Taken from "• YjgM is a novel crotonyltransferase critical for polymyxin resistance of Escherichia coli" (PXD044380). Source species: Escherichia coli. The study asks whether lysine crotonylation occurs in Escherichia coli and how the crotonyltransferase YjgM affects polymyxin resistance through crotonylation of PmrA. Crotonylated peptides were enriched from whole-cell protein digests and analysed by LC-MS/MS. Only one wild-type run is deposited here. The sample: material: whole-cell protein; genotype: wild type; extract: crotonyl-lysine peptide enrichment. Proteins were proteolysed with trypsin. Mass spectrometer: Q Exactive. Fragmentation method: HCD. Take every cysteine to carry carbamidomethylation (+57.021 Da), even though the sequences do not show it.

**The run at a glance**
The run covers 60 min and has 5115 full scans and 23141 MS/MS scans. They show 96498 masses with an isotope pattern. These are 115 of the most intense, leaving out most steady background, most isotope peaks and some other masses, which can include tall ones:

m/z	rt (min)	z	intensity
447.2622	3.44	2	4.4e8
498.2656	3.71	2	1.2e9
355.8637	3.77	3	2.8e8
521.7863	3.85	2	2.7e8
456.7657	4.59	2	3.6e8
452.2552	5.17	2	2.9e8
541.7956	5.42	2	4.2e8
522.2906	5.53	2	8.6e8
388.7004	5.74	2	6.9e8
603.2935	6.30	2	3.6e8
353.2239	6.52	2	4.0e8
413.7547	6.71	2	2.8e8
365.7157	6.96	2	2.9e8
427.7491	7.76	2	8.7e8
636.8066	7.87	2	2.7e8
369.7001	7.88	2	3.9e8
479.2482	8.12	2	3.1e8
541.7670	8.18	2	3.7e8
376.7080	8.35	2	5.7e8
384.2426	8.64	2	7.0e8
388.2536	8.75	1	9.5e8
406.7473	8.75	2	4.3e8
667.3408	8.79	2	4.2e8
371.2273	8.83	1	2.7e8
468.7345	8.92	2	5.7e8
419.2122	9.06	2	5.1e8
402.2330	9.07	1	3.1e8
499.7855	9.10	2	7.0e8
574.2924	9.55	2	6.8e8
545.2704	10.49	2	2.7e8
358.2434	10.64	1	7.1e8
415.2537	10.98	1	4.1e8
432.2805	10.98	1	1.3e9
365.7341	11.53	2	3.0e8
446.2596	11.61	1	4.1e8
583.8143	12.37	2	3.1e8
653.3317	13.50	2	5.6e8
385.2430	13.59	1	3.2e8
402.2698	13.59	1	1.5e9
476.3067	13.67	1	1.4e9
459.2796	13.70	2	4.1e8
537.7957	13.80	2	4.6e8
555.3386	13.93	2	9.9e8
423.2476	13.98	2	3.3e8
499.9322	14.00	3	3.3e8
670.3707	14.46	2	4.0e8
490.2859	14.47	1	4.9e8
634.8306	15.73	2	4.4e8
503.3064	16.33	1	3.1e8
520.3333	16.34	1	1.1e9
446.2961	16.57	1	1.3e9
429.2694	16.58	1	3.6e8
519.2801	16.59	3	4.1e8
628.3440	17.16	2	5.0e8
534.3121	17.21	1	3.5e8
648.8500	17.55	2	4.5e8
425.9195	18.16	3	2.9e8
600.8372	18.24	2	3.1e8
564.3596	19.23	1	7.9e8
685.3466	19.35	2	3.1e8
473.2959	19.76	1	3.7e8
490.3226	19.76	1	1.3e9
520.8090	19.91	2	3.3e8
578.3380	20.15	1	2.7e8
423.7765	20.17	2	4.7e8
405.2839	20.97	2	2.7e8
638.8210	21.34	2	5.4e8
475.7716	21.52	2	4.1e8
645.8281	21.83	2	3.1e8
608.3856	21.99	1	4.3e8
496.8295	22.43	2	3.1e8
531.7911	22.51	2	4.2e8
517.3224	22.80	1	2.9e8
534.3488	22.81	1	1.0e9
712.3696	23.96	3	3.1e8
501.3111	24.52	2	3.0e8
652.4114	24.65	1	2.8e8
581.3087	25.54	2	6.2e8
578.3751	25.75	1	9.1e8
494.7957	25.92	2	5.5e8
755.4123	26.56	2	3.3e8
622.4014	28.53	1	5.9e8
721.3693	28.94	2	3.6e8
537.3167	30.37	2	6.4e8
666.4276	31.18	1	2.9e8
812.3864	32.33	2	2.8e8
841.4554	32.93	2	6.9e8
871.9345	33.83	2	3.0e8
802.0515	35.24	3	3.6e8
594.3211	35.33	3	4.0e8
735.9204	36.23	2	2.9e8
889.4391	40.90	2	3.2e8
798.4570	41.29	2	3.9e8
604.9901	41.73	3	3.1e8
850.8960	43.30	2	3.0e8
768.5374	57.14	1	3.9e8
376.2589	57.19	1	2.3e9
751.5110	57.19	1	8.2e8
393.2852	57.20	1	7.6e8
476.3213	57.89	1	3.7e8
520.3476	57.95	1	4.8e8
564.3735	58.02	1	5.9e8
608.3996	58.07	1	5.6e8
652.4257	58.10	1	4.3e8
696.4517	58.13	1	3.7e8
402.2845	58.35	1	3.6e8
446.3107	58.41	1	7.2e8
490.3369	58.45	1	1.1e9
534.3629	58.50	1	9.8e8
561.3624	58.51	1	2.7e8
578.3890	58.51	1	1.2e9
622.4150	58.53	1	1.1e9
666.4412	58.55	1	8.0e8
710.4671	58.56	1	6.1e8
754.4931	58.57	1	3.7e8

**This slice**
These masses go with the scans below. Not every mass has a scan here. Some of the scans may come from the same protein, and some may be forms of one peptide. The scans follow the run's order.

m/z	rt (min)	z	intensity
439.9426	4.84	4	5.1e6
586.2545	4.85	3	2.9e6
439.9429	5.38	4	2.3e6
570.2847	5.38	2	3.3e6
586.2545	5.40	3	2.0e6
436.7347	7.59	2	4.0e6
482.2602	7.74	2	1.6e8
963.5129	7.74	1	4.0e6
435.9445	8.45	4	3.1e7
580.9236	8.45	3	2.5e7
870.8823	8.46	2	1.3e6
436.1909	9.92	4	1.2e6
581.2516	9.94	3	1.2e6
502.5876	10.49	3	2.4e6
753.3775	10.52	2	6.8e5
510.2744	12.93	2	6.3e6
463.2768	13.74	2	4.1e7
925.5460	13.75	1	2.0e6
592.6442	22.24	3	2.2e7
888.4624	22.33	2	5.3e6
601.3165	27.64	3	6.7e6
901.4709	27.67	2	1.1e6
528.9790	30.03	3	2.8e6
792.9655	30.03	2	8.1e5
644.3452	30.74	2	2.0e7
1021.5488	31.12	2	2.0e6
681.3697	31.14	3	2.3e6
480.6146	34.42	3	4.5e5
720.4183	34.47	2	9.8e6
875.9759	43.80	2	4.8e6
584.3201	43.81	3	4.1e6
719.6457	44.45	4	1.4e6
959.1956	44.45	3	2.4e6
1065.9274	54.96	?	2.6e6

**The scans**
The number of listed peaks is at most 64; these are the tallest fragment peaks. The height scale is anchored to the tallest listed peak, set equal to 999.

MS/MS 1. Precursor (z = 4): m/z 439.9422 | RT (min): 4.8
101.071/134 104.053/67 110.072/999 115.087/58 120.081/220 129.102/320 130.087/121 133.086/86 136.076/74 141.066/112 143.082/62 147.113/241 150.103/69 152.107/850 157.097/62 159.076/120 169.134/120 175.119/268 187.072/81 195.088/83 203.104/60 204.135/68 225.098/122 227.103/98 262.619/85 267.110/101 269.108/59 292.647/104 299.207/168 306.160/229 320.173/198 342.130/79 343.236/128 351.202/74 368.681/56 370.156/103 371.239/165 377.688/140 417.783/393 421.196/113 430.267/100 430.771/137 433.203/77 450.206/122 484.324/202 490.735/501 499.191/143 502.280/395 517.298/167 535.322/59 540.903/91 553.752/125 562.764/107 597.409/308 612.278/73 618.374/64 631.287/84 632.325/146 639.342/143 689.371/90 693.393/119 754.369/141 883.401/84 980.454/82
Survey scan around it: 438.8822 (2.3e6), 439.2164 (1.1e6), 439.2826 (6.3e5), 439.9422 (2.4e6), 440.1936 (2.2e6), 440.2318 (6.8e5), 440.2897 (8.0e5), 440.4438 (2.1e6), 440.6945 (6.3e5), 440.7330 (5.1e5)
Assignments: 175.119 is y1+ +R, 306.160 is y2+ +M, 502.280 is y3+ +K[Crotonyl], 639.342 is y4+ +H, 320.173 is y4++, 754.369 is y5+ +D, 377.688 is y5++, 883.401 is y6+ +E, 980.454 is y7+ +P, 490.735 is y7++, 562.764 is y9++ +GS, 631.287 is y10++ +H, 421.196 is y10+++, 450.206 is y11+++ +S, 368.681 is y5-H2O++, 433.203 is y6-H2O++, 553.752 is y9-H2O++, 195.088 is internal HG, 225.098 is internal SH, 227.103 is internal PE, 342.130 is internal PED, 104.053 is imm M, 110.072 is imm H, 120.081 is imm F
Peptide candidates:
- M[Oxidation]NFSHGSPEDHK[Crotonyl]MR - 0.99

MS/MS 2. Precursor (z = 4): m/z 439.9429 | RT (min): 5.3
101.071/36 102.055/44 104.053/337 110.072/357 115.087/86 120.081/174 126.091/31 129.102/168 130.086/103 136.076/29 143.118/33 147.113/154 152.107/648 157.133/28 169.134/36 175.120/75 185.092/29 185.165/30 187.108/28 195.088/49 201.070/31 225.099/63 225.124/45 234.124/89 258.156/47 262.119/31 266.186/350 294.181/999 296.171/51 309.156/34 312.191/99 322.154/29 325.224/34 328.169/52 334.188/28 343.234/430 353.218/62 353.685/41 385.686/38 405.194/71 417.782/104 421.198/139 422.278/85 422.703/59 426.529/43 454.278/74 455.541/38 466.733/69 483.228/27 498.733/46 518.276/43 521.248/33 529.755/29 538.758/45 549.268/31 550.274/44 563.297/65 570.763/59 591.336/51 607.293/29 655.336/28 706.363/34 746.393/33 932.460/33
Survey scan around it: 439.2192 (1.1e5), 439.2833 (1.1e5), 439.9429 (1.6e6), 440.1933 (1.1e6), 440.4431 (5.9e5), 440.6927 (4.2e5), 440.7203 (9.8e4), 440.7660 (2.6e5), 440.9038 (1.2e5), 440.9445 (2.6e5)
Assignments: 175.120 is y1+ +R, 322.154 is y2+ +M[Oxidation], 518.276 is y3+ +K[Crotonyl], 655.336 is y4+ +H, 328.169 is y4++, 385.686 is y5++ +D, 498.733 is y7++ +PE, 570.763 is y9++ +GS, 426.529 is y10+++ +H, 455.541 is y11+++ +S, 258.156 is y2-CH4SO+, 454.278 is y3-CH4SO+, 591.336 is y4-CH4SO+, 296.171 is y4-CH4SO++, 706.363 is y5-CH4SO+, 353.685 is y5-CH4SO++, 932.460 is y7-CH4SO+, 466.733 is y7-CH4SO++, 538.758 is y9-CH4SO++, 102.055 is imm E, 104.053 is imm M, 110.072 is imm H, 120.081 is imm F
Peptide candidates:
- MNFSHGSPEDHK[Crotonyl]M[Oxidation]R - 0.99

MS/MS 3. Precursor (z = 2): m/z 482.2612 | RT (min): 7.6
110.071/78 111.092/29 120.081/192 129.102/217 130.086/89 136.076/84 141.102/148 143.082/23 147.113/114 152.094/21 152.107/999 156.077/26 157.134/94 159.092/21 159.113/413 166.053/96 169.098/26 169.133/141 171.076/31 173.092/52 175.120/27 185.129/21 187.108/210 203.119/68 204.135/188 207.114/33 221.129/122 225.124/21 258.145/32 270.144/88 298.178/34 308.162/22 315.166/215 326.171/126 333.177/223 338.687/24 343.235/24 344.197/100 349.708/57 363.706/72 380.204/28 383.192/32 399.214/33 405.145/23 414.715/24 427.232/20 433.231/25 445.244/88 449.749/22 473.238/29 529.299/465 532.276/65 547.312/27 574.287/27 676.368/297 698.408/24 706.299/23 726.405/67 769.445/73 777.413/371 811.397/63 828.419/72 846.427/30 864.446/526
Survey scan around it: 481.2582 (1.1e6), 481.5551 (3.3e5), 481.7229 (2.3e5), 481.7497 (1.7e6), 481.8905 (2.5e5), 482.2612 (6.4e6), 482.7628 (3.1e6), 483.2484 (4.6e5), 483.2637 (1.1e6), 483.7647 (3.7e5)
Assignments: 147.113 is y1+ +K, 204.135 is y2+ +G, 333.177 is y3+ +E, 529.299 is y4+ +K[Crotonyl], 676.368 is y5+ +F, 338.687 is y5++, 777.413 is y6+ +T, 864.446 is y7+ +S, 187.108 is b2+ +VS, 129.102 is y1-H2O+, 130.086 is y1-NH3+, 315.166 is y3-H2O+, 380.204 is y6-H2O++, 169.098 is b2-H2O+, 270.144 is b3-H2O+, 159.113 is a2+, 298.178 is internal K[Crotonyl]E-CO, 308.162 is internal K[Crotonyl]E-H2O, 326.171 is internal K[Crotonyl]E, 344.197 is internal FK[Crotonyl], 383.192 is internal K[Crotonyl]EG, 427.232 is internal TFK[Crotonyl]-H2O, 445.244 is internal TFK[Crotonyl], 473.238 is internal FK[Crotonyl]E, 532.276 is internal STFK[Crotonyl], 574.287 is internal TFK[Crotonyl]E, 120.081 is imm F
Peptide candidates:
- VSTFK[Crotonyl]EGK - 0.99

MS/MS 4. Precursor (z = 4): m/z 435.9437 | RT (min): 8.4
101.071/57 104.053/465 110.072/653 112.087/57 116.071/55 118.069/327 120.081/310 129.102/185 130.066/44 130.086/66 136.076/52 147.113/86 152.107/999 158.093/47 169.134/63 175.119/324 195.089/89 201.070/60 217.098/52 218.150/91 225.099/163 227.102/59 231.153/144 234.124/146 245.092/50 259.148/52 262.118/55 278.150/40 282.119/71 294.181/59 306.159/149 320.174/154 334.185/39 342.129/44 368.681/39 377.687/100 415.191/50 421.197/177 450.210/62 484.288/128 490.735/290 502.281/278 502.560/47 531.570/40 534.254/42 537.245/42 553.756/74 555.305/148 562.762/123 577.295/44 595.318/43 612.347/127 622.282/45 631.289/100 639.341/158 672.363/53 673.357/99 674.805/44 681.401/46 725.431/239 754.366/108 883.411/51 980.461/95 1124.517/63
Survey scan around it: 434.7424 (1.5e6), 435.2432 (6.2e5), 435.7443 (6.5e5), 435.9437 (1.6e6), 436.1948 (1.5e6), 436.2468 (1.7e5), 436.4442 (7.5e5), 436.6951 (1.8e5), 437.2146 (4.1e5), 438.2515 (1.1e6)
Compared with scan 1, the neutral mass is about 15.99 Da lighter. Shared peaks include that scan's y5++, y6+, y7+, y7++, y9++, y10++, y10+++ and y11+++.
Assignments: 175.119 is y1+ +R, 306.159 is y2+ +M, 502.281 is y3+ +K[Crotonyl], 639.341 is y4+ +H, 320.174 is y4++, 754.366 is y5+ +D, 377.687 is y5++, 883.411 is y6+ +E, 980.461 is y7+ +P, 490.735 is y7++, 534.254 is y8++ +S, 1124.517 is y9+ +G, 562.762 is y9++, 631.289 is y10++ +H, 421.197 is y10+++, 674.805 is y11++ +S, 450.210 is y11+++, 537.245 is y13+++ +NF, 158.093 is y1-NH3+, 368.681 is y5-H2O++, 553.756 is y9-H2O++, 622.282 is y10-H2O++, 195.089 is internal HG, 225.099 is internal SH, 227.102 is internal PE, 234.124 is internal NF-CO, 262.118 is internal NF, 282.119 is internal SHG, 334.185 is internal HK[Crotonyl], 342.129 is internal PED, 104.053 is imm M, 110.072 is imm H, 112.087 is imm R-NH3, 120.081 is imm F
Peptide candidates:
- MNFSHGSPEDHK[Crotonyl]MR - 0.99

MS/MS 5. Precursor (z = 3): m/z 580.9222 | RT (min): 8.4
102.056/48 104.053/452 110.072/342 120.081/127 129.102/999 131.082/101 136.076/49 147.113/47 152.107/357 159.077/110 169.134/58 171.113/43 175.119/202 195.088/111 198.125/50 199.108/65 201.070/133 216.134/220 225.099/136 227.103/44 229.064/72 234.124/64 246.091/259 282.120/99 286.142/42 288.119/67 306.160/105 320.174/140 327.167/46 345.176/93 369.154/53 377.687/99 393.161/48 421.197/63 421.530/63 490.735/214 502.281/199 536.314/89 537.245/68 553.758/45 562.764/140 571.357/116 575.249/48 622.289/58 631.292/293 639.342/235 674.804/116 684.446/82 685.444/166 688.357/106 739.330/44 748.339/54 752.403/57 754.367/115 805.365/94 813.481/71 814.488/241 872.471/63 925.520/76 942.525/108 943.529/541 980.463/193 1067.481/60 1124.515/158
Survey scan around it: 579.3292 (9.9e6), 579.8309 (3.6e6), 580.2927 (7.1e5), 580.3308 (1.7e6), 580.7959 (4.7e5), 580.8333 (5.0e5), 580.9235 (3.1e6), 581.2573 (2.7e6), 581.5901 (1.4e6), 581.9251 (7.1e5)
The same neutral mass as scan 4, at another charge and at about the same time. Shared peaks include that scan's y5++, y7+, y7++, y9+, y9++, y10++, y11++ and y13+++.
Assignments: 175.119 is y1+ +R, 306.160 is y2+ +M, 502.281 is y3+ +K[Crotonyl], 639.342 is y4+ +H, 320.174 is y4++, 754.367 is y5+ +D, 377.687 is y5++, 980.463 is y7+ +PE, 490.735 is y7++, 1124.515 is y9+ +GS, 562.764 is y9++, 631.292 is y10++ +H, 674.804 is y11++ +S, 748.339 is y12++ +F, 805.365 is y13++ +N, 537.245 is y13+++, 246.091 is b2+ +MN, 393.161 is b3+ +F, 553.758 is y9-H2O++, 622.289 is y10-H2O++, 739.330 is y12-H2O++, 229.064 is b2-NH3+, 575.249 is prec-NH3+++, 195.088 is internal HG, 199.108 is internal PE-CO, 225.099 is internal SH, 227.103 is internal PE, 282.120 is internal SHG, 369.154 is internal SHGS, 102.056 is imm E, 104.053 is imm M, 110.072 is imm H, 120.081 is imm F
Peptide candidates:
- MNFSHGSPEDHK[Crotonyl]MR - 0.99

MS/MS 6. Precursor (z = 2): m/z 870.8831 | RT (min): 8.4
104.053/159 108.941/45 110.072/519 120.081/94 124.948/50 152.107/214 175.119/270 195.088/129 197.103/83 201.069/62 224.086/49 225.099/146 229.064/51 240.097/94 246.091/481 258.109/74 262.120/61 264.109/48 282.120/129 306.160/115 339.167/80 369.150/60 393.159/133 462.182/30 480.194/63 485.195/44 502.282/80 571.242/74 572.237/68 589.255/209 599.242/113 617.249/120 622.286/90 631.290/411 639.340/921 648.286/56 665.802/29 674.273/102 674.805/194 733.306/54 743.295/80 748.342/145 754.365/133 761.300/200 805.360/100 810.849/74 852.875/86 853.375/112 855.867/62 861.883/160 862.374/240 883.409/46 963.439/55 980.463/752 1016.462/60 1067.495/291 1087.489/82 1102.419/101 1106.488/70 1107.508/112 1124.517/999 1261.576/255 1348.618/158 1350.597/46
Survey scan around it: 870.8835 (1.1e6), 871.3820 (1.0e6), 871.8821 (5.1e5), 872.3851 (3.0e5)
Same neutral mass as scan 4, in a different charge state and at about the same time. Recurring here: that scan's y3+, y4+, y5+, y6+, y7+, y9+, y10++ and y11++.
Assignments: 175.119 is y1+ +R, 306.160 is y2+ +M, 502.282 is y3+ +K[Crotonyl], 639.340 is y4+ +H, 754.365 is y5+ +D, 883.409 is y6+ +E, 980.463 is y7+ +P, 1067.495 is y8+ +S, 1124.517 is y9+ +G, 1261.576 is y10+ +H, 631.290 is y10++, 1348.618 is y11+ +S, 674.805 is y11++, 748.342 is y12++ +F, 805.360 is y13++ +N, 246.091 is b2+ +MN, 393.159 is b3+ +F, 480.194 is b4+ +S, 617.249 is b5+ +H, 674.273 is b6+ +G, 761.300 is b7+ +S, 1102.419 is b10+ +PED, 963.439 is y7-NH3+, 622.286 is y10-H2O++, 665.802 is y11-H2O++, 229.064 is b2-NH3+, 462.182 is b4-H2O+, 599.242 is b5-H2O+, 743.295 is b7-H2O+, 485.195 is b9-H2O++, 589.255 is a5+, 733.306 is a7+, 861.883 is prec-H2O++, 862.374 is prec-NH3++, 195.088 is internal HG, 197.103 is internal SH-CO, 225.099 is internal SH, 262.120 is internal NF, 264.109 is internal SHG-H2O, 282.120 is internal SHG, 369.150 is internal SHGS, 104.053 is imm M, 110.072 is imm H, 120.081 is imm F
Peptide candidates:
- MNFSHGSPEDHK[Crotonyl]MR - 0.99

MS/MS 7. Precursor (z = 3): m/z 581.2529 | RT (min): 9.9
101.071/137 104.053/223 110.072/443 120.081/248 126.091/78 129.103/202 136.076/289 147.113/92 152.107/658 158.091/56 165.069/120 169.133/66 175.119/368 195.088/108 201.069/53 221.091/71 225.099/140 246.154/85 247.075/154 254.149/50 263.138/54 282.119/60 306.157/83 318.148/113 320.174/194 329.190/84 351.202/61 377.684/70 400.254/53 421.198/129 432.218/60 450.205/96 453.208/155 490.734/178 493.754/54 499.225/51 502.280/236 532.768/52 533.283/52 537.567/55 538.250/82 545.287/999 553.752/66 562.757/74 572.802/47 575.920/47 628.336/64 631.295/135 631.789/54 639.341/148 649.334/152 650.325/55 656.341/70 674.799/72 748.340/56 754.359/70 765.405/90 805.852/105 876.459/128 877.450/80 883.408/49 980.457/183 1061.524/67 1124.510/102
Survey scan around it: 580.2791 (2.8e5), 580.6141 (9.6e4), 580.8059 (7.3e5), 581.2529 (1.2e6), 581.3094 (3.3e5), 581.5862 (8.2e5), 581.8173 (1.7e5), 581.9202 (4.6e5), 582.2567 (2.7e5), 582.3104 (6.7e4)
Relative to scan 6, this peptide measures about 0.99 Da heavier. Recurring here: that scan's y4+, y5+, y6+, y7+, y9+, y10++, y11++ and y12++. Shifted by that mass, divided by the ion's charge: that scan's b2+ to 247.075, y13++ to 805.852.
Assignments: 175.119 is y1+ +R, 306.157 is y2+ +M, 502.280 is y3+ +K[Crotonyl], 639.341 is y4+ +H, 320.174 is y4++, 754.359 is y5+ +D, 377.684 is y5++, 883.408 is y6+ +E, 980.457 is y7+ +P, 490.734 is y7++, 1124.510 is y9+ +GS, 562.757 is y9++, 631.295 is y10++ +H, 674.799 is y11++ +S, 450.205 is y11+++, 748.340 is y12++ +F, 805.852 is y13++ +N[Deamidated], 537.567 is y13+++, 247.075 is b2+ +MN[Deamidated], 158.091 is y1-NH3+, 553.752 is y9-H2O++, 282.119 is internal SHG, 104.053 is imm M, 110.072 is imm H, 120.081 is imm F
Peptide candidates:
- MN[Deamidated]FSHGSPEDHK[Crotonyl]MR - 0.90

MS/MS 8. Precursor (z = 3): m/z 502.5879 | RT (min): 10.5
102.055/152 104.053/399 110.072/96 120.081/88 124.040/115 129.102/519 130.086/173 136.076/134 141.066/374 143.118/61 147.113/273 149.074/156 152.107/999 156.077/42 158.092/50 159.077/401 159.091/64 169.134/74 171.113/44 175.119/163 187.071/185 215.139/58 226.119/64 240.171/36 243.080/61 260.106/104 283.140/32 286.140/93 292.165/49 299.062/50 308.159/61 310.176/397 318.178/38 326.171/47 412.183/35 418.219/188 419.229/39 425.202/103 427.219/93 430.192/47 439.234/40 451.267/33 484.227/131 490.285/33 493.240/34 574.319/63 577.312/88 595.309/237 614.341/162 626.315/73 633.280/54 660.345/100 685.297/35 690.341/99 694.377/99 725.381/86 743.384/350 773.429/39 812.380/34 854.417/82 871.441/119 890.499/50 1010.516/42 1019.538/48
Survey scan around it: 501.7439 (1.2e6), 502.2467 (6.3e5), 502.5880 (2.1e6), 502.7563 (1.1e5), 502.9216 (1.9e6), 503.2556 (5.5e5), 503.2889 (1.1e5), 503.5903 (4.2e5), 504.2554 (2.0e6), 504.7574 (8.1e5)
Assignments: 147.113 is y1+ +K, 310.176 is y2+ +Y, 425.202 is y3+ +D, 595.309 is y5+ +GI, 694.377 is y6+ +V, 890.499 is y7+ +K[Crotonyl], 1019.538 is y8+ +E, 574.319 is y9++ +K, 660.345 is y11++ +GD, 187.071 is b2+ +GE, 812.380 is b7+, 129.102 is y1-H2O+, 130.086 is y1-NH3+, 292.165 is y2-H2O+, 159.077 is a2+, 286.140 is internal GID, 430.192 is internal EGDK, 102.055 is imm E, 136.076 is imm Y
Peptide candidates:
- GEGDKEK[Crotonyl]VGIDYK - 0.99

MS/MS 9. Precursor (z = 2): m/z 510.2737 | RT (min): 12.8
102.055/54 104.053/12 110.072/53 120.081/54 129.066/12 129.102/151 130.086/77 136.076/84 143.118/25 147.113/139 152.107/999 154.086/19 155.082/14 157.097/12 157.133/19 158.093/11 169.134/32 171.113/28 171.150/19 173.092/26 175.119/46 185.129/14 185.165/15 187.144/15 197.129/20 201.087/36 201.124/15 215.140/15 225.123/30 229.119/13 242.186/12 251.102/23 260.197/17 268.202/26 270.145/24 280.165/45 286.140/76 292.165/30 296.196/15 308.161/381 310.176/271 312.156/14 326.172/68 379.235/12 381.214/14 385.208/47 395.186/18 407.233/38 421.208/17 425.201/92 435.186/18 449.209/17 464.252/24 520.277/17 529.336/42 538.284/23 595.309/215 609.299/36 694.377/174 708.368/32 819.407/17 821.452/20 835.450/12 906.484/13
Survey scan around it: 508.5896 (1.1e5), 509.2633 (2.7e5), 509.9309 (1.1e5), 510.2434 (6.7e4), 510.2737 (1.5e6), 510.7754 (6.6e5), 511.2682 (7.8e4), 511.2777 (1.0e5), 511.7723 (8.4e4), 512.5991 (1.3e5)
Compared with scan 8, this peptide measures about 486.21 Da lighter. Recurring here: that scan's y1+, y2+, y3+, y5+ and y6+. Shifted by that mass: that scan's b7+ to 326.172 (b2+ here).
Assignments: 147.113 is y1+ +K, 310.176 is y2+ +Y, 425.201 is y3+ +D, 538.284 is y4+ +I, 595.309 is y5+ +G, 694.377 is y6+ +V, 326.172 is b2+ +EK[Crotonyl], 129.102 is y1-H2O+, 130.086 is y1-NH3+, 292.165 is y2-H2O+, 520.277 is y4-H2O+, 308.161 is b2-H2O+, 407.233 is b3-H2O+, 464.252 is b4-H2O+, 102.055 is a1+, 143.118 is internal GI-CO, 157.097 is internal VG, 171.113 is internal GI, 201.124 is internal ID-CO, 229.119 is internal ID, 268.202 is internal K[Crotonyl]V-CO, 286.140 is internal GID, 296.196 is internal K[Crotonyl]V, 385.208 is internal VGID, 136.076 is imm Y
Peptide candidates:
- EK[Crotonyl]VGIDYK - 0.99

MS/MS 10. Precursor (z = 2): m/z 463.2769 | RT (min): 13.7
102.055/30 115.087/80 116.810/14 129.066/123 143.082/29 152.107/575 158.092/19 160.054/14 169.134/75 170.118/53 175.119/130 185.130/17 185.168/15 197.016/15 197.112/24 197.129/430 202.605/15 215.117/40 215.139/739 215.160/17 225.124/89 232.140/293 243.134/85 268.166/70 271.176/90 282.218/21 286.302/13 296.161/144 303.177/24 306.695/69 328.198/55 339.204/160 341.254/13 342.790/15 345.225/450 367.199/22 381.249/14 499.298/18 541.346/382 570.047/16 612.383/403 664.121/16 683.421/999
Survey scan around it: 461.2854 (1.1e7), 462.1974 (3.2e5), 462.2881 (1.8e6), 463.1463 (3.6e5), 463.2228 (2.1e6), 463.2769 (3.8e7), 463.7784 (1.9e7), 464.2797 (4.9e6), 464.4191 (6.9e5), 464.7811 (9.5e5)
Assignments: 175.119 is y1+ +R, 232.140 is y2+ +G, 345.225 is y3+ +L, 541.346 is y4+ +K[Crotonyl], 271.176 is y4++, 612.383 is y5+ +A, 306.695 is y5++, 683.421 is y6+ +A, 243.134 is b2+ +EI, 158.092 is y1-NH3+, 215.117 is y2-NH3+, 328.198 is y3-NH3+, 225.124 is b2-H2O+, 296.161 is b3-H2O+, 367.199 is b4-H2O+, 102.055 is a1+, 215.139 is a2+, 115.087 is internal AA-CO, 143.082 is internal AA, 185.130 is internal IA, 268.166 is internal AK[Crotonyl], 339.204 is internal AAK[Crotonyl], 381.249 is internal AK[Crotonyl]L
Peptide candidates:
- EIAAK[Crotonyl]LGR - 0.99

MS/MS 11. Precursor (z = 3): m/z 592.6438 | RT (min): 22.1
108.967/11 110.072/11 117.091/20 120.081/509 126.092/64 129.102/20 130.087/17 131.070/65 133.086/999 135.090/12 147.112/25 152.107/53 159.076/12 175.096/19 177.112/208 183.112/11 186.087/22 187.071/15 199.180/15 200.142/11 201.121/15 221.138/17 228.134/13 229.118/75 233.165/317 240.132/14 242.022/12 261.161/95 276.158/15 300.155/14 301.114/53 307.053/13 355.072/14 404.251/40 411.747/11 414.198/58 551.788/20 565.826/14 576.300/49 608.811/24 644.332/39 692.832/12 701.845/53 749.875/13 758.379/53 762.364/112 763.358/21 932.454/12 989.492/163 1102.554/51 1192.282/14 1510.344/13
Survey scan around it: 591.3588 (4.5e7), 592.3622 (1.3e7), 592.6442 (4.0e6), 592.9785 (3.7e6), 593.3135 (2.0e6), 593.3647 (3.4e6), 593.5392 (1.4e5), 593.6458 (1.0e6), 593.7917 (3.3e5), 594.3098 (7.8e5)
Assignments: 147.112 is y1+ +K, 276.158 is y2+ +E, 404.251 is y3+ +K, 576.300 is y5+ +GD, 762.364 is y7+ +GE, 989.492 is y9+ +GK[Acetyl], 551.788 is y10++ +L, 608.811 is y11++ +N, 644.332 is y12++ +A, 701.845 is y13++ +D, 758.379 is y14++ +L, 261.161 is b2+ +FL, 129.102 is y1-H2O+, 130.087 is y1-NH3+, 692.832 is y13-H2O++, 749.875 is y14-NH3++, 233.165 is a2+, 159.076 is internal DA-CO, 186.087 is internal AN, 187.071 is internal DA, 200.142 is internal NL-CO, 228.134 is internal NL, 229.118 is internal LD, 300.155 is internal LDA, 301.114 is internal DAN, 414.198 is internal LDAN, 120.081 is imm F, 126.092 is imm K(ac)-NH3
Peptide candidates:
- FLLDANLGK[Acetyl]GEGDKEK - 0.90

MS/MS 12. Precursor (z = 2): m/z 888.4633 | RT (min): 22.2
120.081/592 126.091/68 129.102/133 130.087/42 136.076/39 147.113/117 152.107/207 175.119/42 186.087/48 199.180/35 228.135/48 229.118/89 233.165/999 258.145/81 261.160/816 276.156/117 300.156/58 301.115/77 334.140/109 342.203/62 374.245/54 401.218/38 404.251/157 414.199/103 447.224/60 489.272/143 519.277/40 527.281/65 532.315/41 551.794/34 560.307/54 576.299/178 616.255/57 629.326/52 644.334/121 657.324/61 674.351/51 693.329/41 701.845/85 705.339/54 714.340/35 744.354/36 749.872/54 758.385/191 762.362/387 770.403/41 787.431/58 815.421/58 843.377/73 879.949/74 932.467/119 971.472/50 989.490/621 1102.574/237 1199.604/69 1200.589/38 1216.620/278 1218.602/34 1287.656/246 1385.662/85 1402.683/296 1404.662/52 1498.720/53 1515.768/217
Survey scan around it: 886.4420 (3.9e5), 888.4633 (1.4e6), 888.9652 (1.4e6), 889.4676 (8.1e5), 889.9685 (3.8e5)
Same neutral mass as scan 11, at another charge and at about the same time. Shared peaks include scan 11's y3+, y5+, y7+, y9+, y10++, y12++, y13++ and y14++.
Assignments: 147.113 is y1+ +K, 276.156 is y2+ +E, 404.251 is y3+ +K, 519.277 is y4+ +D, 576.299 is y5+ +G, 705.339 is y6+ +E, 762.362 is y7+ +G, 932.467 is y8+ +K[Acetyl], 989.490 is y9+ +G, 1102.574 is y10+ +L, 551.794 is y10++, 1216.620 is y11+ +N, 1287.656 is y12+ +A, 644.334 is y12++, 1402.683 is y13+ +D, 701.845 is y13++, 1515.768 is y14+ +L, 758.385 is y14++, 261.160 is b2+ +FL, 374.245 is b3+ +L, 489.272 is b4+ +D, 560.307 is b5+ +A, 674.351 is b6+ +N, 787.431 is b7+ +L, 629.326 is b12++, 129.102 is y1-H2O+, 130.087 is y1-NH3+, 258.145 is y2-H2O+, 744.354 is y7-H2O+, 971.472 is y9-H2O+, 1385.662 is y13-NH3+, 693.329 is y13-NH3++, 749.872 is y14-NH3++, 657.324 is b6-NH3+, 770.403 is b7-NH3+, 233.165 is a2+, 532.315 is a5+, 879.949 is prec-NH3++, 186.087 is internal AN, 228.135 is internal NL, 229.118 is internal LD, 300.156 is internal LDA, 301.115 is internal DAN, 342.203 is internal LLD, 414.199 is internal LDAN, 120.081 is imm F, 126.091 is imm K(ac)-NH3
Peptide candidates:
- FLLDANLGK[Acetyl]GEGDKEK - 0.90

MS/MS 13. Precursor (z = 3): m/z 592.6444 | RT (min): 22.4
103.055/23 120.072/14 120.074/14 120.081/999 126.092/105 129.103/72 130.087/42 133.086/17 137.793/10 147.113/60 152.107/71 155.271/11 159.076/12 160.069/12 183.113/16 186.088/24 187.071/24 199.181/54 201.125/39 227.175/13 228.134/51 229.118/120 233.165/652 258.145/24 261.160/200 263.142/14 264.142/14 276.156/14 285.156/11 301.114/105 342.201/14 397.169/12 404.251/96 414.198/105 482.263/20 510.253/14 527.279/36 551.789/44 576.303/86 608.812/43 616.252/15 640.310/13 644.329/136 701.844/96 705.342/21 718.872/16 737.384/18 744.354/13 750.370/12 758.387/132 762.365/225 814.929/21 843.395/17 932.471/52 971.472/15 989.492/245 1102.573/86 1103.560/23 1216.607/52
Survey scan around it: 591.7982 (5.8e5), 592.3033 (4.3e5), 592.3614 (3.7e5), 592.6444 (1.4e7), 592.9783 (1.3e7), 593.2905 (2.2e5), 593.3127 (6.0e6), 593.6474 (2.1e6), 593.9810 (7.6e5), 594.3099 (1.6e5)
The same neutral mass as scan 12, in a different charge state and at about the same time. Shared peaks include that scan's y8+, y9+, y10+, y10++, y11+, y12++, y13++ and y14++.
Assignments: 147.113 is y1+ +K, 276.156 is y2+ +E, 404.251 is y3+ +K, 576.303 is y5+ +GD, 705.342 is y6+ +E, 762.365 is y7+ +G, 932.471 is y8+ +K[Acetyl], 989.492 is y9+ +G, 1102.573 is y10+ +L, 551.789 is y10++, 1216.607 is y11+ +N, 608.812 is y11++, 644.329 is y12++ +A, 701.844 is y13++ +D, 758.387 is y14++ +L, 814.929 is y15++ +L, 261.160 is b2+ +FL, 129.103 is y1-H2O+, 130.087 is y1-NH3+, 258.145 is y2-H2O+, 744.354 is y7-H2O+, 971.472 is y9-H2O+, 233.165 is a2+, 159.076 is internal DA-CO, 186.088 is internal AN, 187.071 is internal DA, 199.181 is internal LL-CO, 201.125 is internal LD-CO, 227.175 is internal LL, 228.134 is internal NL, 229.118 is internal LD, 285.156 is internal NLG, 301.114 is internal DAN, 342.201 is internal LLD, 414.198 is internal LDAN, 120.081 is imm F, 126.092 is imm K(ac)-NH3
Peptide candidates:
- FLLDANLGK[Acetyl]GEGDKEK - 0.90

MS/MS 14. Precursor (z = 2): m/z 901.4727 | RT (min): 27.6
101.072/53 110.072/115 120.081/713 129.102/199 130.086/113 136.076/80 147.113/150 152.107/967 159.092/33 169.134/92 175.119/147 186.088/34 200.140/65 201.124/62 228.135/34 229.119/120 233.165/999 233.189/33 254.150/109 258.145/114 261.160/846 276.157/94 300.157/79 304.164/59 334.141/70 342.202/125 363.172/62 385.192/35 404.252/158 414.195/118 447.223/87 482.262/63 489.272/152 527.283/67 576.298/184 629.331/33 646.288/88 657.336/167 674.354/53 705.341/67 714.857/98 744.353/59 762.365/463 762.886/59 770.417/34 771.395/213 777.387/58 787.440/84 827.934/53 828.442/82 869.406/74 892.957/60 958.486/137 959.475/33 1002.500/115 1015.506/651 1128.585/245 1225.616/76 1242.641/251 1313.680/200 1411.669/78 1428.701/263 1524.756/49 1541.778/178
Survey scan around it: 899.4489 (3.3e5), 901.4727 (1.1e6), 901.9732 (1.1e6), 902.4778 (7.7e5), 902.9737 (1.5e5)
Compared with scan 12, this peptide measures about 26.02 Da heavier. The peaks in common include scan 12's b6+, b7+, y1+, y2+, y3+, y5+, y6+ and y7+. Shifted by that mass: scan 12's y8+ to 958.486, y9+ to 1015.506, y10+ to 1128.585, y11+ to 1242.641, y12+ to 1313.680.
Assignments: 147.113 is y1+ +K, 276.157 is y2+ +E, 404.252 is y3+ +K, 576.298 is y5+ +GD, 705.341 is y6+ +E, 762.365 is y7+ +G, 958.486 is y8+ +K[Crotonyl], 1015.506 is y9+ +G, 1128.585 is y10+ +L, 1242.641 is y11+ +N, 1313.680 is y12+ +A, 657.336 is y12++, 1428.701 is y13+ +D, 714.857 is y13++, 1541.778 is y14+ +L, 771.395 is y14++, 827.934 is y15++ +L, 261.160 is b2+ +FL, 489.272 is b4+ +LD, 674.354 is b6+ +AN, 787.440 is b7+ +L, 129.102 is y1-H2O+, 130.086 is y1-NH3+, 258.145 is y2-H2O+, 744.353 is y7-H2O+, 1225.616 is y11-NH3+, 1411.669 is y13-NH3+, 1524.756 is y14-NH3+, 762.886 is y14-NH3++, 770.417 is b7-NH3+, 233.165 is a2+, 892.957 is prec-NH3++, 186.088 is internal AN, 200.140 is internal NL-CO, 201.124 is internal LD-CO, 228.135 is internal NL, 229.119 is internal LD, 254.150 is internal GK[Crotonyl], 300.157 is internal LDA, 342.202 is internal LLD, 120.081 is imm F, 828.442 is y15++ 13C
Peptide candidates:
- FLLDANLGK[Crotonyl]GEGDKEK - 0.99

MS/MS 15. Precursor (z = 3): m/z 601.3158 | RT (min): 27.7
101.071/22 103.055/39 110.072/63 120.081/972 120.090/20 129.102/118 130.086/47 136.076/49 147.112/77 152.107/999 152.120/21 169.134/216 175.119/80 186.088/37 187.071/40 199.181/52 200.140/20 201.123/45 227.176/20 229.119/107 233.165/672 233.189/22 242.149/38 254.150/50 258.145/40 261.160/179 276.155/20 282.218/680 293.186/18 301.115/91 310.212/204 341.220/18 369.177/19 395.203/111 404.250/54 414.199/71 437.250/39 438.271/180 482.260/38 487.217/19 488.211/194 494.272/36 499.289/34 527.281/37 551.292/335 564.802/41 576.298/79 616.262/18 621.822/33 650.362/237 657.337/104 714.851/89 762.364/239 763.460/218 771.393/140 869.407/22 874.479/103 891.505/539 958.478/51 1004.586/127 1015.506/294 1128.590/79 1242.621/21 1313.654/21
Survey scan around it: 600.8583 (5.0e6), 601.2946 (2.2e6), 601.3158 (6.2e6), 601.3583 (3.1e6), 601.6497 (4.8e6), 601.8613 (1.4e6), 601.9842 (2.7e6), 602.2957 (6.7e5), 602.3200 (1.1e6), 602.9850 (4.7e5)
The same neutral mass as scan 14, at another charge and at about the same time. Shared peaks include scan 14's y8+, y9+, y10+, y11+, y12+, y12++, y13++ and y14++.
Assignments: 147.112 is y1+ +K, 276.155 is y2+ +E, 404.250 is y3+ +K, 576.298 is y5+ +GD, 762.364 is y7+ +GE, 958.478 is y8+ +K[Crotonyl], 1015.506 is y9+ +G, 1128.590 is y10+ +L, 564.802 is y10++, 1242.621 is y11+ +N, 621.822 is y11++, 1313.654 is y12+ +A, 657.337 is y12++, 714.851 is y13++ +D, 771.393 is y14++ +L, 261.160 is b2+ +FL, 129.102 is y1-H2O+, 130.086 is y1-NH3+, 258.145 is y2-H2O+, 233.165 is a2+, 301.115 is internal DAN, 414.199 is internal LDAN, 120.081 is imm F
Peptide candidates:
- FLLDANLGK[Crotonyl]GEGDKEK - 0.99

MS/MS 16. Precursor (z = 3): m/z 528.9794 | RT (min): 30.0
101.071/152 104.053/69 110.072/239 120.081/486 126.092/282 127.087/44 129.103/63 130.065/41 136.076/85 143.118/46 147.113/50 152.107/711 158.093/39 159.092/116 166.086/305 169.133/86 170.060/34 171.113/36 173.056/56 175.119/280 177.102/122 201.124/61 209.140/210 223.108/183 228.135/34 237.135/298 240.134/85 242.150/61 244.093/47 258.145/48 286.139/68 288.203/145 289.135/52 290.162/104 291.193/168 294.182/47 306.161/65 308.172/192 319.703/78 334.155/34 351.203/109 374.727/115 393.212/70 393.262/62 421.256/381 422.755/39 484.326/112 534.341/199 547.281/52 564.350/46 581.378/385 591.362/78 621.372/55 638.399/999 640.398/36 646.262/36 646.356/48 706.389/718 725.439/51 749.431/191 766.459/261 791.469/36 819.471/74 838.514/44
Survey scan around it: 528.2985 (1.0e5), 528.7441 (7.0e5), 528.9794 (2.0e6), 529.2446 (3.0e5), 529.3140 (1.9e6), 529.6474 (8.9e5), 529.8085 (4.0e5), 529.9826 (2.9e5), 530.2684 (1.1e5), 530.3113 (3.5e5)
Assignments: 175.119 is y1+ +R, 288.203 is y2+ +I, 484.326 is y3+ +K[Crotonyl], 581.378 is y4+ +P, 291.193 is y4++, 638.399 is y5+ +G, 319.703 is y5++, 766.459 is y6+ +Q, 237.135 is b2+ +HV, 308.172 is b3+ +A, 421.256 is b4+ +I, 534.341 is b5+ +L, 591.362 is b6+ +G, 706.389 is b7+ +D, 819.471 is b8+ +L, 158.093 is y1-NH3+, 564.350 is y4-NH3+, 621.372 is y5-NH3+, 749.431 is y6-NH3+, 290.162 is b3-H2O+, 209.140 is a2+, 393.262 is a4+, 143.118 is internal VA-CO, 171.113 is internal VA, 173.056 is internal GD, 242.150 is internal LQ, 286.139 is internal LGD, 294.182 is internal PK[Crotonyl], 351.203 is internal GPK[Crotonyl], 101.071 is imm Q, 110.072 is imm H
Peptide candidates:
- HVAILGDLQGPK[Crotonyl]IR - 0.99

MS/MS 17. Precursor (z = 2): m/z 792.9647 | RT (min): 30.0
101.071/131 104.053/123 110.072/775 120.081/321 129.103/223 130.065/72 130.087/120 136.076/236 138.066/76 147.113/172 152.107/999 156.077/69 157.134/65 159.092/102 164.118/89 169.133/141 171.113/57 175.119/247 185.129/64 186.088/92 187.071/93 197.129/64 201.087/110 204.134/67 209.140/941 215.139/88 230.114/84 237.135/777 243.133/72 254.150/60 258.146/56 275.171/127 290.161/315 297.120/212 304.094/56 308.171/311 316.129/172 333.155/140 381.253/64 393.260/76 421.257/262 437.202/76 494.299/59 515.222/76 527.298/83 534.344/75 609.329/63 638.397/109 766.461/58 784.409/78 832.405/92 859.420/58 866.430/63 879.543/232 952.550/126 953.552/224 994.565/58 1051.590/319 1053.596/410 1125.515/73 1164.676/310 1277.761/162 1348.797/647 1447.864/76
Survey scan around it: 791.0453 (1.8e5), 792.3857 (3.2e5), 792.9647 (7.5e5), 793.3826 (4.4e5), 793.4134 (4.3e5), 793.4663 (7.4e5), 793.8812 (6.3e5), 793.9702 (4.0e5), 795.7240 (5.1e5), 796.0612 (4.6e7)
The same neutral mass as scan 16, in a different charge state and at about the same time. Recurring here: scan 16's b2+, b3+, b4+, b5+, y1+, y5+ and y6+.
Assignments: 175.119 is y1+ +R, 638.397 is y5+, 766.461 is y6+ +Q, 879.543 is y7+ +L, 994.565 is y8+ +D, 1051.590 is y9+ +G, 1164.676 is y10+ +L, 1277.761 is y11+ +I, 1348.797 is y12+ +A, 1447.864 is y13+ +V, 237.135 is b2+ +HV, 308.171 is b3+ +A, 421.257 is b4+ +I, 534.344 is b5+ +L, 290.161 is b3-H2O+, 209.140 is a2+, 393.260 is a4+, 157.134 is internal AI-CO, 171.113 is internal VA, 185.129 is internal AI, 186.088 is internal QG, 101.071 is imm Q, 110.072 is imm H
Peptide candidates:
- HVAILGDLQGPK[Crotonyl]IR - 0.99

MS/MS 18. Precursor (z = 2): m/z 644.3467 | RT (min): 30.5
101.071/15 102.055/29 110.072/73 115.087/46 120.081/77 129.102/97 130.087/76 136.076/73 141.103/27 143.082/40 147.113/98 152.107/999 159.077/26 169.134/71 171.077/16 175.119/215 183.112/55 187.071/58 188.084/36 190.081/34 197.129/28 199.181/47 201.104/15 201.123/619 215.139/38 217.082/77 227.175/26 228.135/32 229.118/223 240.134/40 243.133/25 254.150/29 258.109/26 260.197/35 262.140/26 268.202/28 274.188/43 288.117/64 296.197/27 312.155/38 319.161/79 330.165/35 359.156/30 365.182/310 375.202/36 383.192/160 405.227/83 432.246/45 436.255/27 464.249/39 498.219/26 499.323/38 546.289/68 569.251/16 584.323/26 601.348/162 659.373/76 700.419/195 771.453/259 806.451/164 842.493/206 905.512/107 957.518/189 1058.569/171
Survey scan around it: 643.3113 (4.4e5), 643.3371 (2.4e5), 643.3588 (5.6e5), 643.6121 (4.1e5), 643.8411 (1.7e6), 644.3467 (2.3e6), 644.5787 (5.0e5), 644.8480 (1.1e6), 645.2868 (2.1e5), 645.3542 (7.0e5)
Assignments: 147.113 is y1+ +K, 262.140 is y2+ +D, 319.161 is y3+ +G, 432.246 is y4+ +I, 546.289 is y5+ +N, 659.373 is y6+ +L, 905.512 is y8+ +VF, 187.071 is b2+ +EG, 383.192 is b3+ +K[Crotonyl], 129.102 is y1-H2O+, 130.087 is y1-NH3+, 365.182 is b3-H2O+, 464.249 is b4-H2O+, 102.055 is a1+, 159.077 is a2+, 375.202 is internal FLN, 120.081 is imm F
Peptide candidates:
- EGK[Crotonyl]VFLNIGDK - 0.90

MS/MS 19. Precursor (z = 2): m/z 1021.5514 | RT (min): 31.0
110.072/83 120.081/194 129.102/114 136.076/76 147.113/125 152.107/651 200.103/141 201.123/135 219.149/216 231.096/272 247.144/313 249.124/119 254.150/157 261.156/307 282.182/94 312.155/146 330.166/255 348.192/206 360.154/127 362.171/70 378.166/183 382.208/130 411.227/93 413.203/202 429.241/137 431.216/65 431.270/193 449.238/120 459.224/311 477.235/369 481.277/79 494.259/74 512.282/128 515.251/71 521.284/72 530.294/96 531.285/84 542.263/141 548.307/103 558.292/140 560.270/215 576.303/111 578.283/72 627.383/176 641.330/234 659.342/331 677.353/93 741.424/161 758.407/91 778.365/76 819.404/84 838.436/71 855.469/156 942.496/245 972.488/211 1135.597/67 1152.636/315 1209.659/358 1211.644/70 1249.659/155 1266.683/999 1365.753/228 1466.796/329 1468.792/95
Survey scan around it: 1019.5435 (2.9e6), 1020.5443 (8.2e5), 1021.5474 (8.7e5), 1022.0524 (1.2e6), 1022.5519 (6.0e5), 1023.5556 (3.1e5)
Assignments: 147.113 is y1+ +K, 261.156 is y2+ +N, 627.383 is y5+ +K[Crotonyl]GI, 741.424 is y6+ +N, 855.469 is y7+ +N, 942.496 is y8+ +S, 1152.636 is y10+ +PL, 1209.659 is y11+ +G, 1266.683 is y12+ +G, 1365.753 is y13+ +V, 1466.796 is y14+ +T, 247.144 is b2+ +VF, 348.192 is b3+ +T, 477.235 is b4+ +E, 576.303 is b5+ +V, 677.353 is b6+ +T, 129.102 is y1-H2O+, 838.436 is y7-NH3+, 1249.659 is y12-NH3+, 459.224 is b4-H2O+, 558.292 is b5-H2O+, 659.342 is b6-H2O+, 758.407 is b7-H2O+, 219.149 is a2+, 449.238 is a4+, 548.307 is a5+, 201.123 is internal VT, 231.096 is internal TE, 249.124 is internal FT, 254.150 is internal K[Crotonyl]G, 312.155 is internal TEV-H2O, 330.166 is internal TEV, 360.154 is internal FTE-H2O, 378.166 is internal FTE, 431.216 is internal TEVT, 481.277 is internal NK[Crotonyl]GI, 120.081 is imm F
Peptide candidates:
- VFTEVTVGGPLSNNK[Crotonyl]GINK - 0.99

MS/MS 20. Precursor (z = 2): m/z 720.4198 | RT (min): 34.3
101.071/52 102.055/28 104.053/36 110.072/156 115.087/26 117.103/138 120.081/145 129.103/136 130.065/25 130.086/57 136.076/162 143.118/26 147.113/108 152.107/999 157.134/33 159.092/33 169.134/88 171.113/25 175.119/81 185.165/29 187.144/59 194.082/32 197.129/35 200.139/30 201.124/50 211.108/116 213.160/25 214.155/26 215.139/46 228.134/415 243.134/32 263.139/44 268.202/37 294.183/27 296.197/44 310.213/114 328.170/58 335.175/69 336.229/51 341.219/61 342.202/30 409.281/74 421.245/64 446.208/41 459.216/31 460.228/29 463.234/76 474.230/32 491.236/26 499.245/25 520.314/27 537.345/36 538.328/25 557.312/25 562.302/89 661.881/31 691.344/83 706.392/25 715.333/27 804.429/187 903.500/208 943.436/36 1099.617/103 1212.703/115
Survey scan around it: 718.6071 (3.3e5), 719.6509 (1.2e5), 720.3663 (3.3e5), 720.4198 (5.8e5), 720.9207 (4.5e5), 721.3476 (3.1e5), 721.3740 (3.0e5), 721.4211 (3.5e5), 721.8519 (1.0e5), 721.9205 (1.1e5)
Assignments: 147.113 is y1+ +K, 335.175 is y3+ +GM, 463.234 is y4+ +Q, 562.302 is y5+ +V, 691.344 is y6+ +E, 804.429 is y7+ +L, 903.500 is y8+ +V, 1099.617 is y9+ +K[Crotonyl], 1212.703 is y10+ +L, 228.134 is b2+ +VQ, 341.219 is b3+ +L, 537.345 is b4+ +K[Crotonyl], 129.103 is y1-H2O+, 130.086 is y1-NH3+, 446.208 is y4-NH3+, 661.881 is y11-H2O++, 211.108 is b2-NH3+, 520.314 is b4-NH3+, 200.139 is a2+, 342.202 is internal VLE, 409.281 is internal LK[Crotonyl]V, 538.328 is internal K[Crotonyl]VLE, 101.071 is imm Q, 102.055 is imm E, 104.053 is imm M
Peptide candidates:
- VQLK[Crotonyl]VLEVQGMK - 0.99

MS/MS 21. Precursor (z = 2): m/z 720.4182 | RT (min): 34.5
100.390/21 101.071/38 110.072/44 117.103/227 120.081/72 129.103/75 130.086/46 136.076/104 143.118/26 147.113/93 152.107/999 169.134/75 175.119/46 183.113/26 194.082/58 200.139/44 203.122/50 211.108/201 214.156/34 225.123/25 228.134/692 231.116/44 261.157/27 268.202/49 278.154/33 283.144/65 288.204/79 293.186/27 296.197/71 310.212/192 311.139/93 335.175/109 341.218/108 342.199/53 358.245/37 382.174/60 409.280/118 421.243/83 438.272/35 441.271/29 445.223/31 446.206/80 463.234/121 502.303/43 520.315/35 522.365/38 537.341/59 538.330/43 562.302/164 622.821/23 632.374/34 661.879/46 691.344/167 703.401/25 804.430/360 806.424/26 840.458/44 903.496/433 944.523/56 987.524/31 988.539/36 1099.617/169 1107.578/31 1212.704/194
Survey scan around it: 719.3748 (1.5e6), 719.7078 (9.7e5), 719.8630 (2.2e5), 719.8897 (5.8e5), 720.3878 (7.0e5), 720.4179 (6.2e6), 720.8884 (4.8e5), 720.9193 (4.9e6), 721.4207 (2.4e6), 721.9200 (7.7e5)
Same precursor as scan 20 and at about the same time. Recurring here: that scan's y3+, y4+, y5+, y6+, y7+, y8+, y9+ and y10+.
Assignments: 147.113 is y1+ +K, 278.154 is y2+ +M, 335.175 is y3+ +G, 463.234 is y4+ +Q, 562.302 is y5+ +V, 691.344 is y6+ +E, 804.430 is y7+ +L, 903.496 is y8+ +V, 1099.617 is y9+ +K[Crotonyl], 1212.704 is y10+ +L, 228.134 is b2+ +VQ, 341.218 is b3+ +L, 537.341 is b4+ +K[Crotonyl], 129.103 is y1-H2O+, 130.086 is y1-NH3+, 445.223 is y4-H2O+, 446.206 is y4-NH3+, 661.879 is y11-H2O++, 211.108 is b2-NH3+, 520.315 is b4-NH3+, 200.139 is a2+, 268.202 is internal K[Crotonyl]V-CO, 296.197 is internal K[Crotonyl]V, 310.212 is internal LK[Crotonyl], 409.280 is internal LK[Crotonyl]V, 438.272 is internal QLK[Crotonyl], 441.271 is internal VLEV, 522.365 is internal LK[Crotonyl]VL, 101.071 is imm Q
Peptide candidates:
- VQLK[Crotonyl]VLEVQGMK - 0.99

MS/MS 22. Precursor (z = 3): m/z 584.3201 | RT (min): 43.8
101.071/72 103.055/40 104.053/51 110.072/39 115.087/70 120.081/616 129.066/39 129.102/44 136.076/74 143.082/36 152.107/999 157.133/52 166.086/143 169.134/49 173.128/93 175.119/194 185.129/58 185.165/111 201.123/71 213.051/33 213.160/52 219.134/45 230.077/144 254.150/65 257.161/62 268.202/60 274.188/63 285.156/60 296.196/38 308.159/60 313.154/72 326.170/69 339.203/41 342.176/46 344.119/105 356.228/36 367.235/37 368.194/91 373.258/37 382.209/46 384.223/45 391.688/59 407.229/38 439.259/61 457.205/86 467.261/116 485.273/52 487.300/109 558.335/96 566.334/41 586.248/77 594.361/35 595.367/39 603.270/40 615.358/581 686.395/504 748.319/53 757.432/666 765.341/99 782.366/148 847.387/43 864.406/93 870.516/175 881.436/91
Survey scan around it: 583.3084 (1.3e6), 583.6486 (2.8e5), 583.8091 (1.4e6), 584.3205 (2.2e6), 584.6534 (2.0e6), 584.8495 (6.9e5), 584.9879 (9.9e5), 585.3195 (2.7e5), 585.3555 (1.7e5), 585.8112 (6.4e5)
Assignments: 175.119 is y1+ +R, 274.188 is y2+ +V, 373.258 is y3+ +V, 487.300 is y4+ +N, 558.335 is y5+ +A, 615.358 is y6+ +G, 686.395 is y7+ +A, 757.432 is y8+ +A, 870.516 is y9+ +I, 230.077 is b2+ +DN, 344.119 is b3+ +N, 457.205 is b4+ +L, 586.248 is b5+ +E, 782.366 is b6+ +K[Crotonyl], 391.688 is b6++, 881.436 is b7+ +V, 257.161 is y2-NH3+, 356.228 is y3-NH3+, 213.051 is b2-NH3+, 765.341 is b6-NH3+, 864.406 is b7-NH3+, 101.071 is internal AG-CO, 115.087 is internal AA-CO, 129.066 is internal AG, 143.082 is internal AA, 157.133 is internal IA-CO, 185.129 is internal IA, 185.165 is internal VI-CO, 213.160 is internal VI, 268.202 is internal K[Crotonyl]V-CO, 285.156 is internal ANV, 296.196 is internal K[Crotonyl]V, 308.159 is internal EK[Crotonyl]-H2O, 326.170 is internal EK[Crotonyl], 342.176 is internal NNL, 384.223 is internal ANVV
Peptide candidates:
- DNNLEK[Crotonyl]VIAAGANVVR - 0.99

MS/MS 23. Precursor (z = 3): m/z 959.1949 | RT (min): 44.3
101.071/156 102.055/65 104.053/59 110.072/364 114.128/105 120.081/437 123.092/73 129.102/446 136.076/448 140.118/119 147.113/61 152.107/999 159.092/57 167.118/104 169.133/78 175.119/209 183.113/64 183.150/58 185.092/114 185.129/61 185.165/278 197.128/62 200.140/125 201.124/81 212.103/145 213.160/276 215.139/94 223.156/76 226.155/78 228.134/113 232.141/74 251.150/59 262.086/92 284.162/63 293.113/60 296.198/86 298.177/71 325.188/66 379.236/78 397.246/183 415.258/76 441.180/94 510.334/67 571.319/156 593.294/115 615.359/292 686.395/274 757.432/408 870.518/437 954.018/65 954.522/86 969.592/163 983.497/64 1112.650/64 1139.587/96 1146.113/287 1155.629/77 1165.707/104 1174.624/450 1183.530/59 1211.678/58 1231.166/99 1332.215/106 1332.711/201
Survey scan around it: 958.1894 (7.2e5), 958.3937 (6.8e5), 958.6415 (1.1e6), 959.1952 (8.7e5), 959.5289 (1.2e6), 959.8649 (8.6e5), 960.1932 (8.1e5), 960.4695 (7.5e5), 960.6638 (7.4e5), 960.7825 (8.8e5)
Compared with scan 22, this peptide measures about 1124.62 Da heavier. Recurring here: that scan's y1+, y6+, y7+, y8+ and y9+.
Assignments: 175.119 is y1+ +R, 615.359 is y6+, 686.395 is y7+ +A, 757.432 is y8+ +A, 870.518 is y9+ +I, 969.592 is y10+ +V, 1165.707 is y11+ +K[Crotonyl], 1146.113 is y21++, 1174.624 is y22++ +G, 1231.166 is y23++ +L, 1332.215 is y25++ +TT, 213.160 is b2+ +IV, 415.258 is b4+ +TT, 296.198 is b3-H2O+, 397.246 is b4-H2O+, 510.334 is b5-H2O+, 185.165 is a2+, 102.055 is imm E, 1332.711 is y25++ 13C
Peptide candidates:
- IVTTLGPATDRDNNLEK[Crotonyl]VIAAGANVVR - 0.90

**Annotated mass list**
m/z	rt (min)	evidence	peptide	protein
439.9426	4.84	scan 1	M[Oxidation]NFSHGSPEDHK[Crotonyl]MR	pykA
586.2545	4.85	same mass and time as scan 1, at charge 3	M[Oxidation]NFSHGSPEDHK[Crotonyl]MR	pykA
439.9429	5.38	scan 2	MNFSHGSPEDHK[Crotonyl]M[Oxidation]R	pykA
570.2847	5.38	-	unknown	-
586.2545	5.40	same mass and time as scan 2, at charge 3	MNFSHGSPEDHK[Crotonyl]M[Oxidation]R	pykA
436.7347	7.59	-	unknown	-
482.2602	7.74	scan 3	VSTFK[Crotonyl]EGK	pykA
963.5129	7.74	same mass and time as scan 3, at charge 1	VSTFK[Crotonyl]EGK	pykA
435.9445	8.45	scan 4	MNFSHGSPEDHK[Crotonyl]MR	pykA
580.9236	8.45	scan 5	MNFSHGSPEDHK[Crotonyl]MR	pykA
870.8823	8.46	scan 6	MNFSHGSPEDHK[Crotonyl]MR	pykA
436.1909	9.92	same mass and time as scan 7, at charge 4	MN[Deamidated]FSHGSPEDHK[Crotonyl]MR	pykA
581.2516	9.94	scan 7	MN[Deamidated]FSHGSPEDHK[Crotonyl]MR	pykA
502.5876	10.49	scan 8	GEGDKEK[Crotonyl]VGIDYK	pykA
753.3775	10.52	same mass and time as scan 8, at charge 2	GEGDKEK[Crotonyl]VGIDYK	pykA
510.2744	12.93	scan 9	EK[Crotonyl]VGIDYK	pykA
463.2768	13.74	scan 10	EIAAK[Crotonyl]LGR	pykA
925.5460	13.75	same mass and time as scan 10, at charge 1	EIAAK[Crotonyl]LGR	pykA
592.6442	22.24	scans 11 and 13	FLLDANLGK[Acetyl]GEGDKEK	pykA
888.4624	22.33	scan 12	FLLDANLGK[Acetyl]GEGDKEK	pykA
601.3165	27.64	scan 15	FLLDANLGK[Crotonyl]GEGDKEK	pykA
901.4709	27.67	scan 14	FLLDANLGK[Crotonyl]GEGDKEK	pykA
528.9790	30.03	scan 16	HVAILGDLQGPK[Crotonyl]IR	pykA
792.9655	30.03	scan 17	HVAILGDLQGPK[Crotonyl]IR	pykA
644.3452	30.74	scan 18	EGK[Crotonyl]VFLNIGDK	pykA
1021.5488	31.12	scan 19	VFTEVTVGGPLSNNK[Crotonyl]GINK	pykA
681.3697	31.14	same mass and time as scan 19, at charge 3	VFTEVTVGGPLSNNK[Crotonyl]GINK	pykA
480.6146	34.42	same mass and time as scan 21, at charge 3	VQLK[Crotonyl]VLEVQGMK	pykA
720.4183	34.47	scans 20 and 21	VQLK[Crotonyl]VLEVQGMK	pykA
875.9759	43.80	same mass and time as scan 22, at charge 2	DNNLEK[Crotonyl]VIAAGANVVR	pykA
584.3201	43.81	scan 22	DNNLEK[Crotonyl]VIAAGANVVR	pykA
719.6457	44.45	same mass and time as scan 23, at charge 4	IVTTLGPATDRDNNLEK[Crotonyl]VIAAGANVVR	pykA
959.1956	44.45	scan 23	IVTTLGPATDRDNNLEK[Crotonyl]VIAAGANVVR	pykA
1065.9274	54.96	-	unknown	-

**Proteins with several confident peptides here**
- Scans 1, 2, 3, 4, 5, 6, 7, 8, 9, 10, 11, 12, 13, 14, 15, 16, 17, 18, 19, 20, 21, 22 and 23: 12 peptides of Pyruvate kinase II (pykA, P21599). These scans cover residues 10-50, 56-115 and 134-164 of its 480 residues.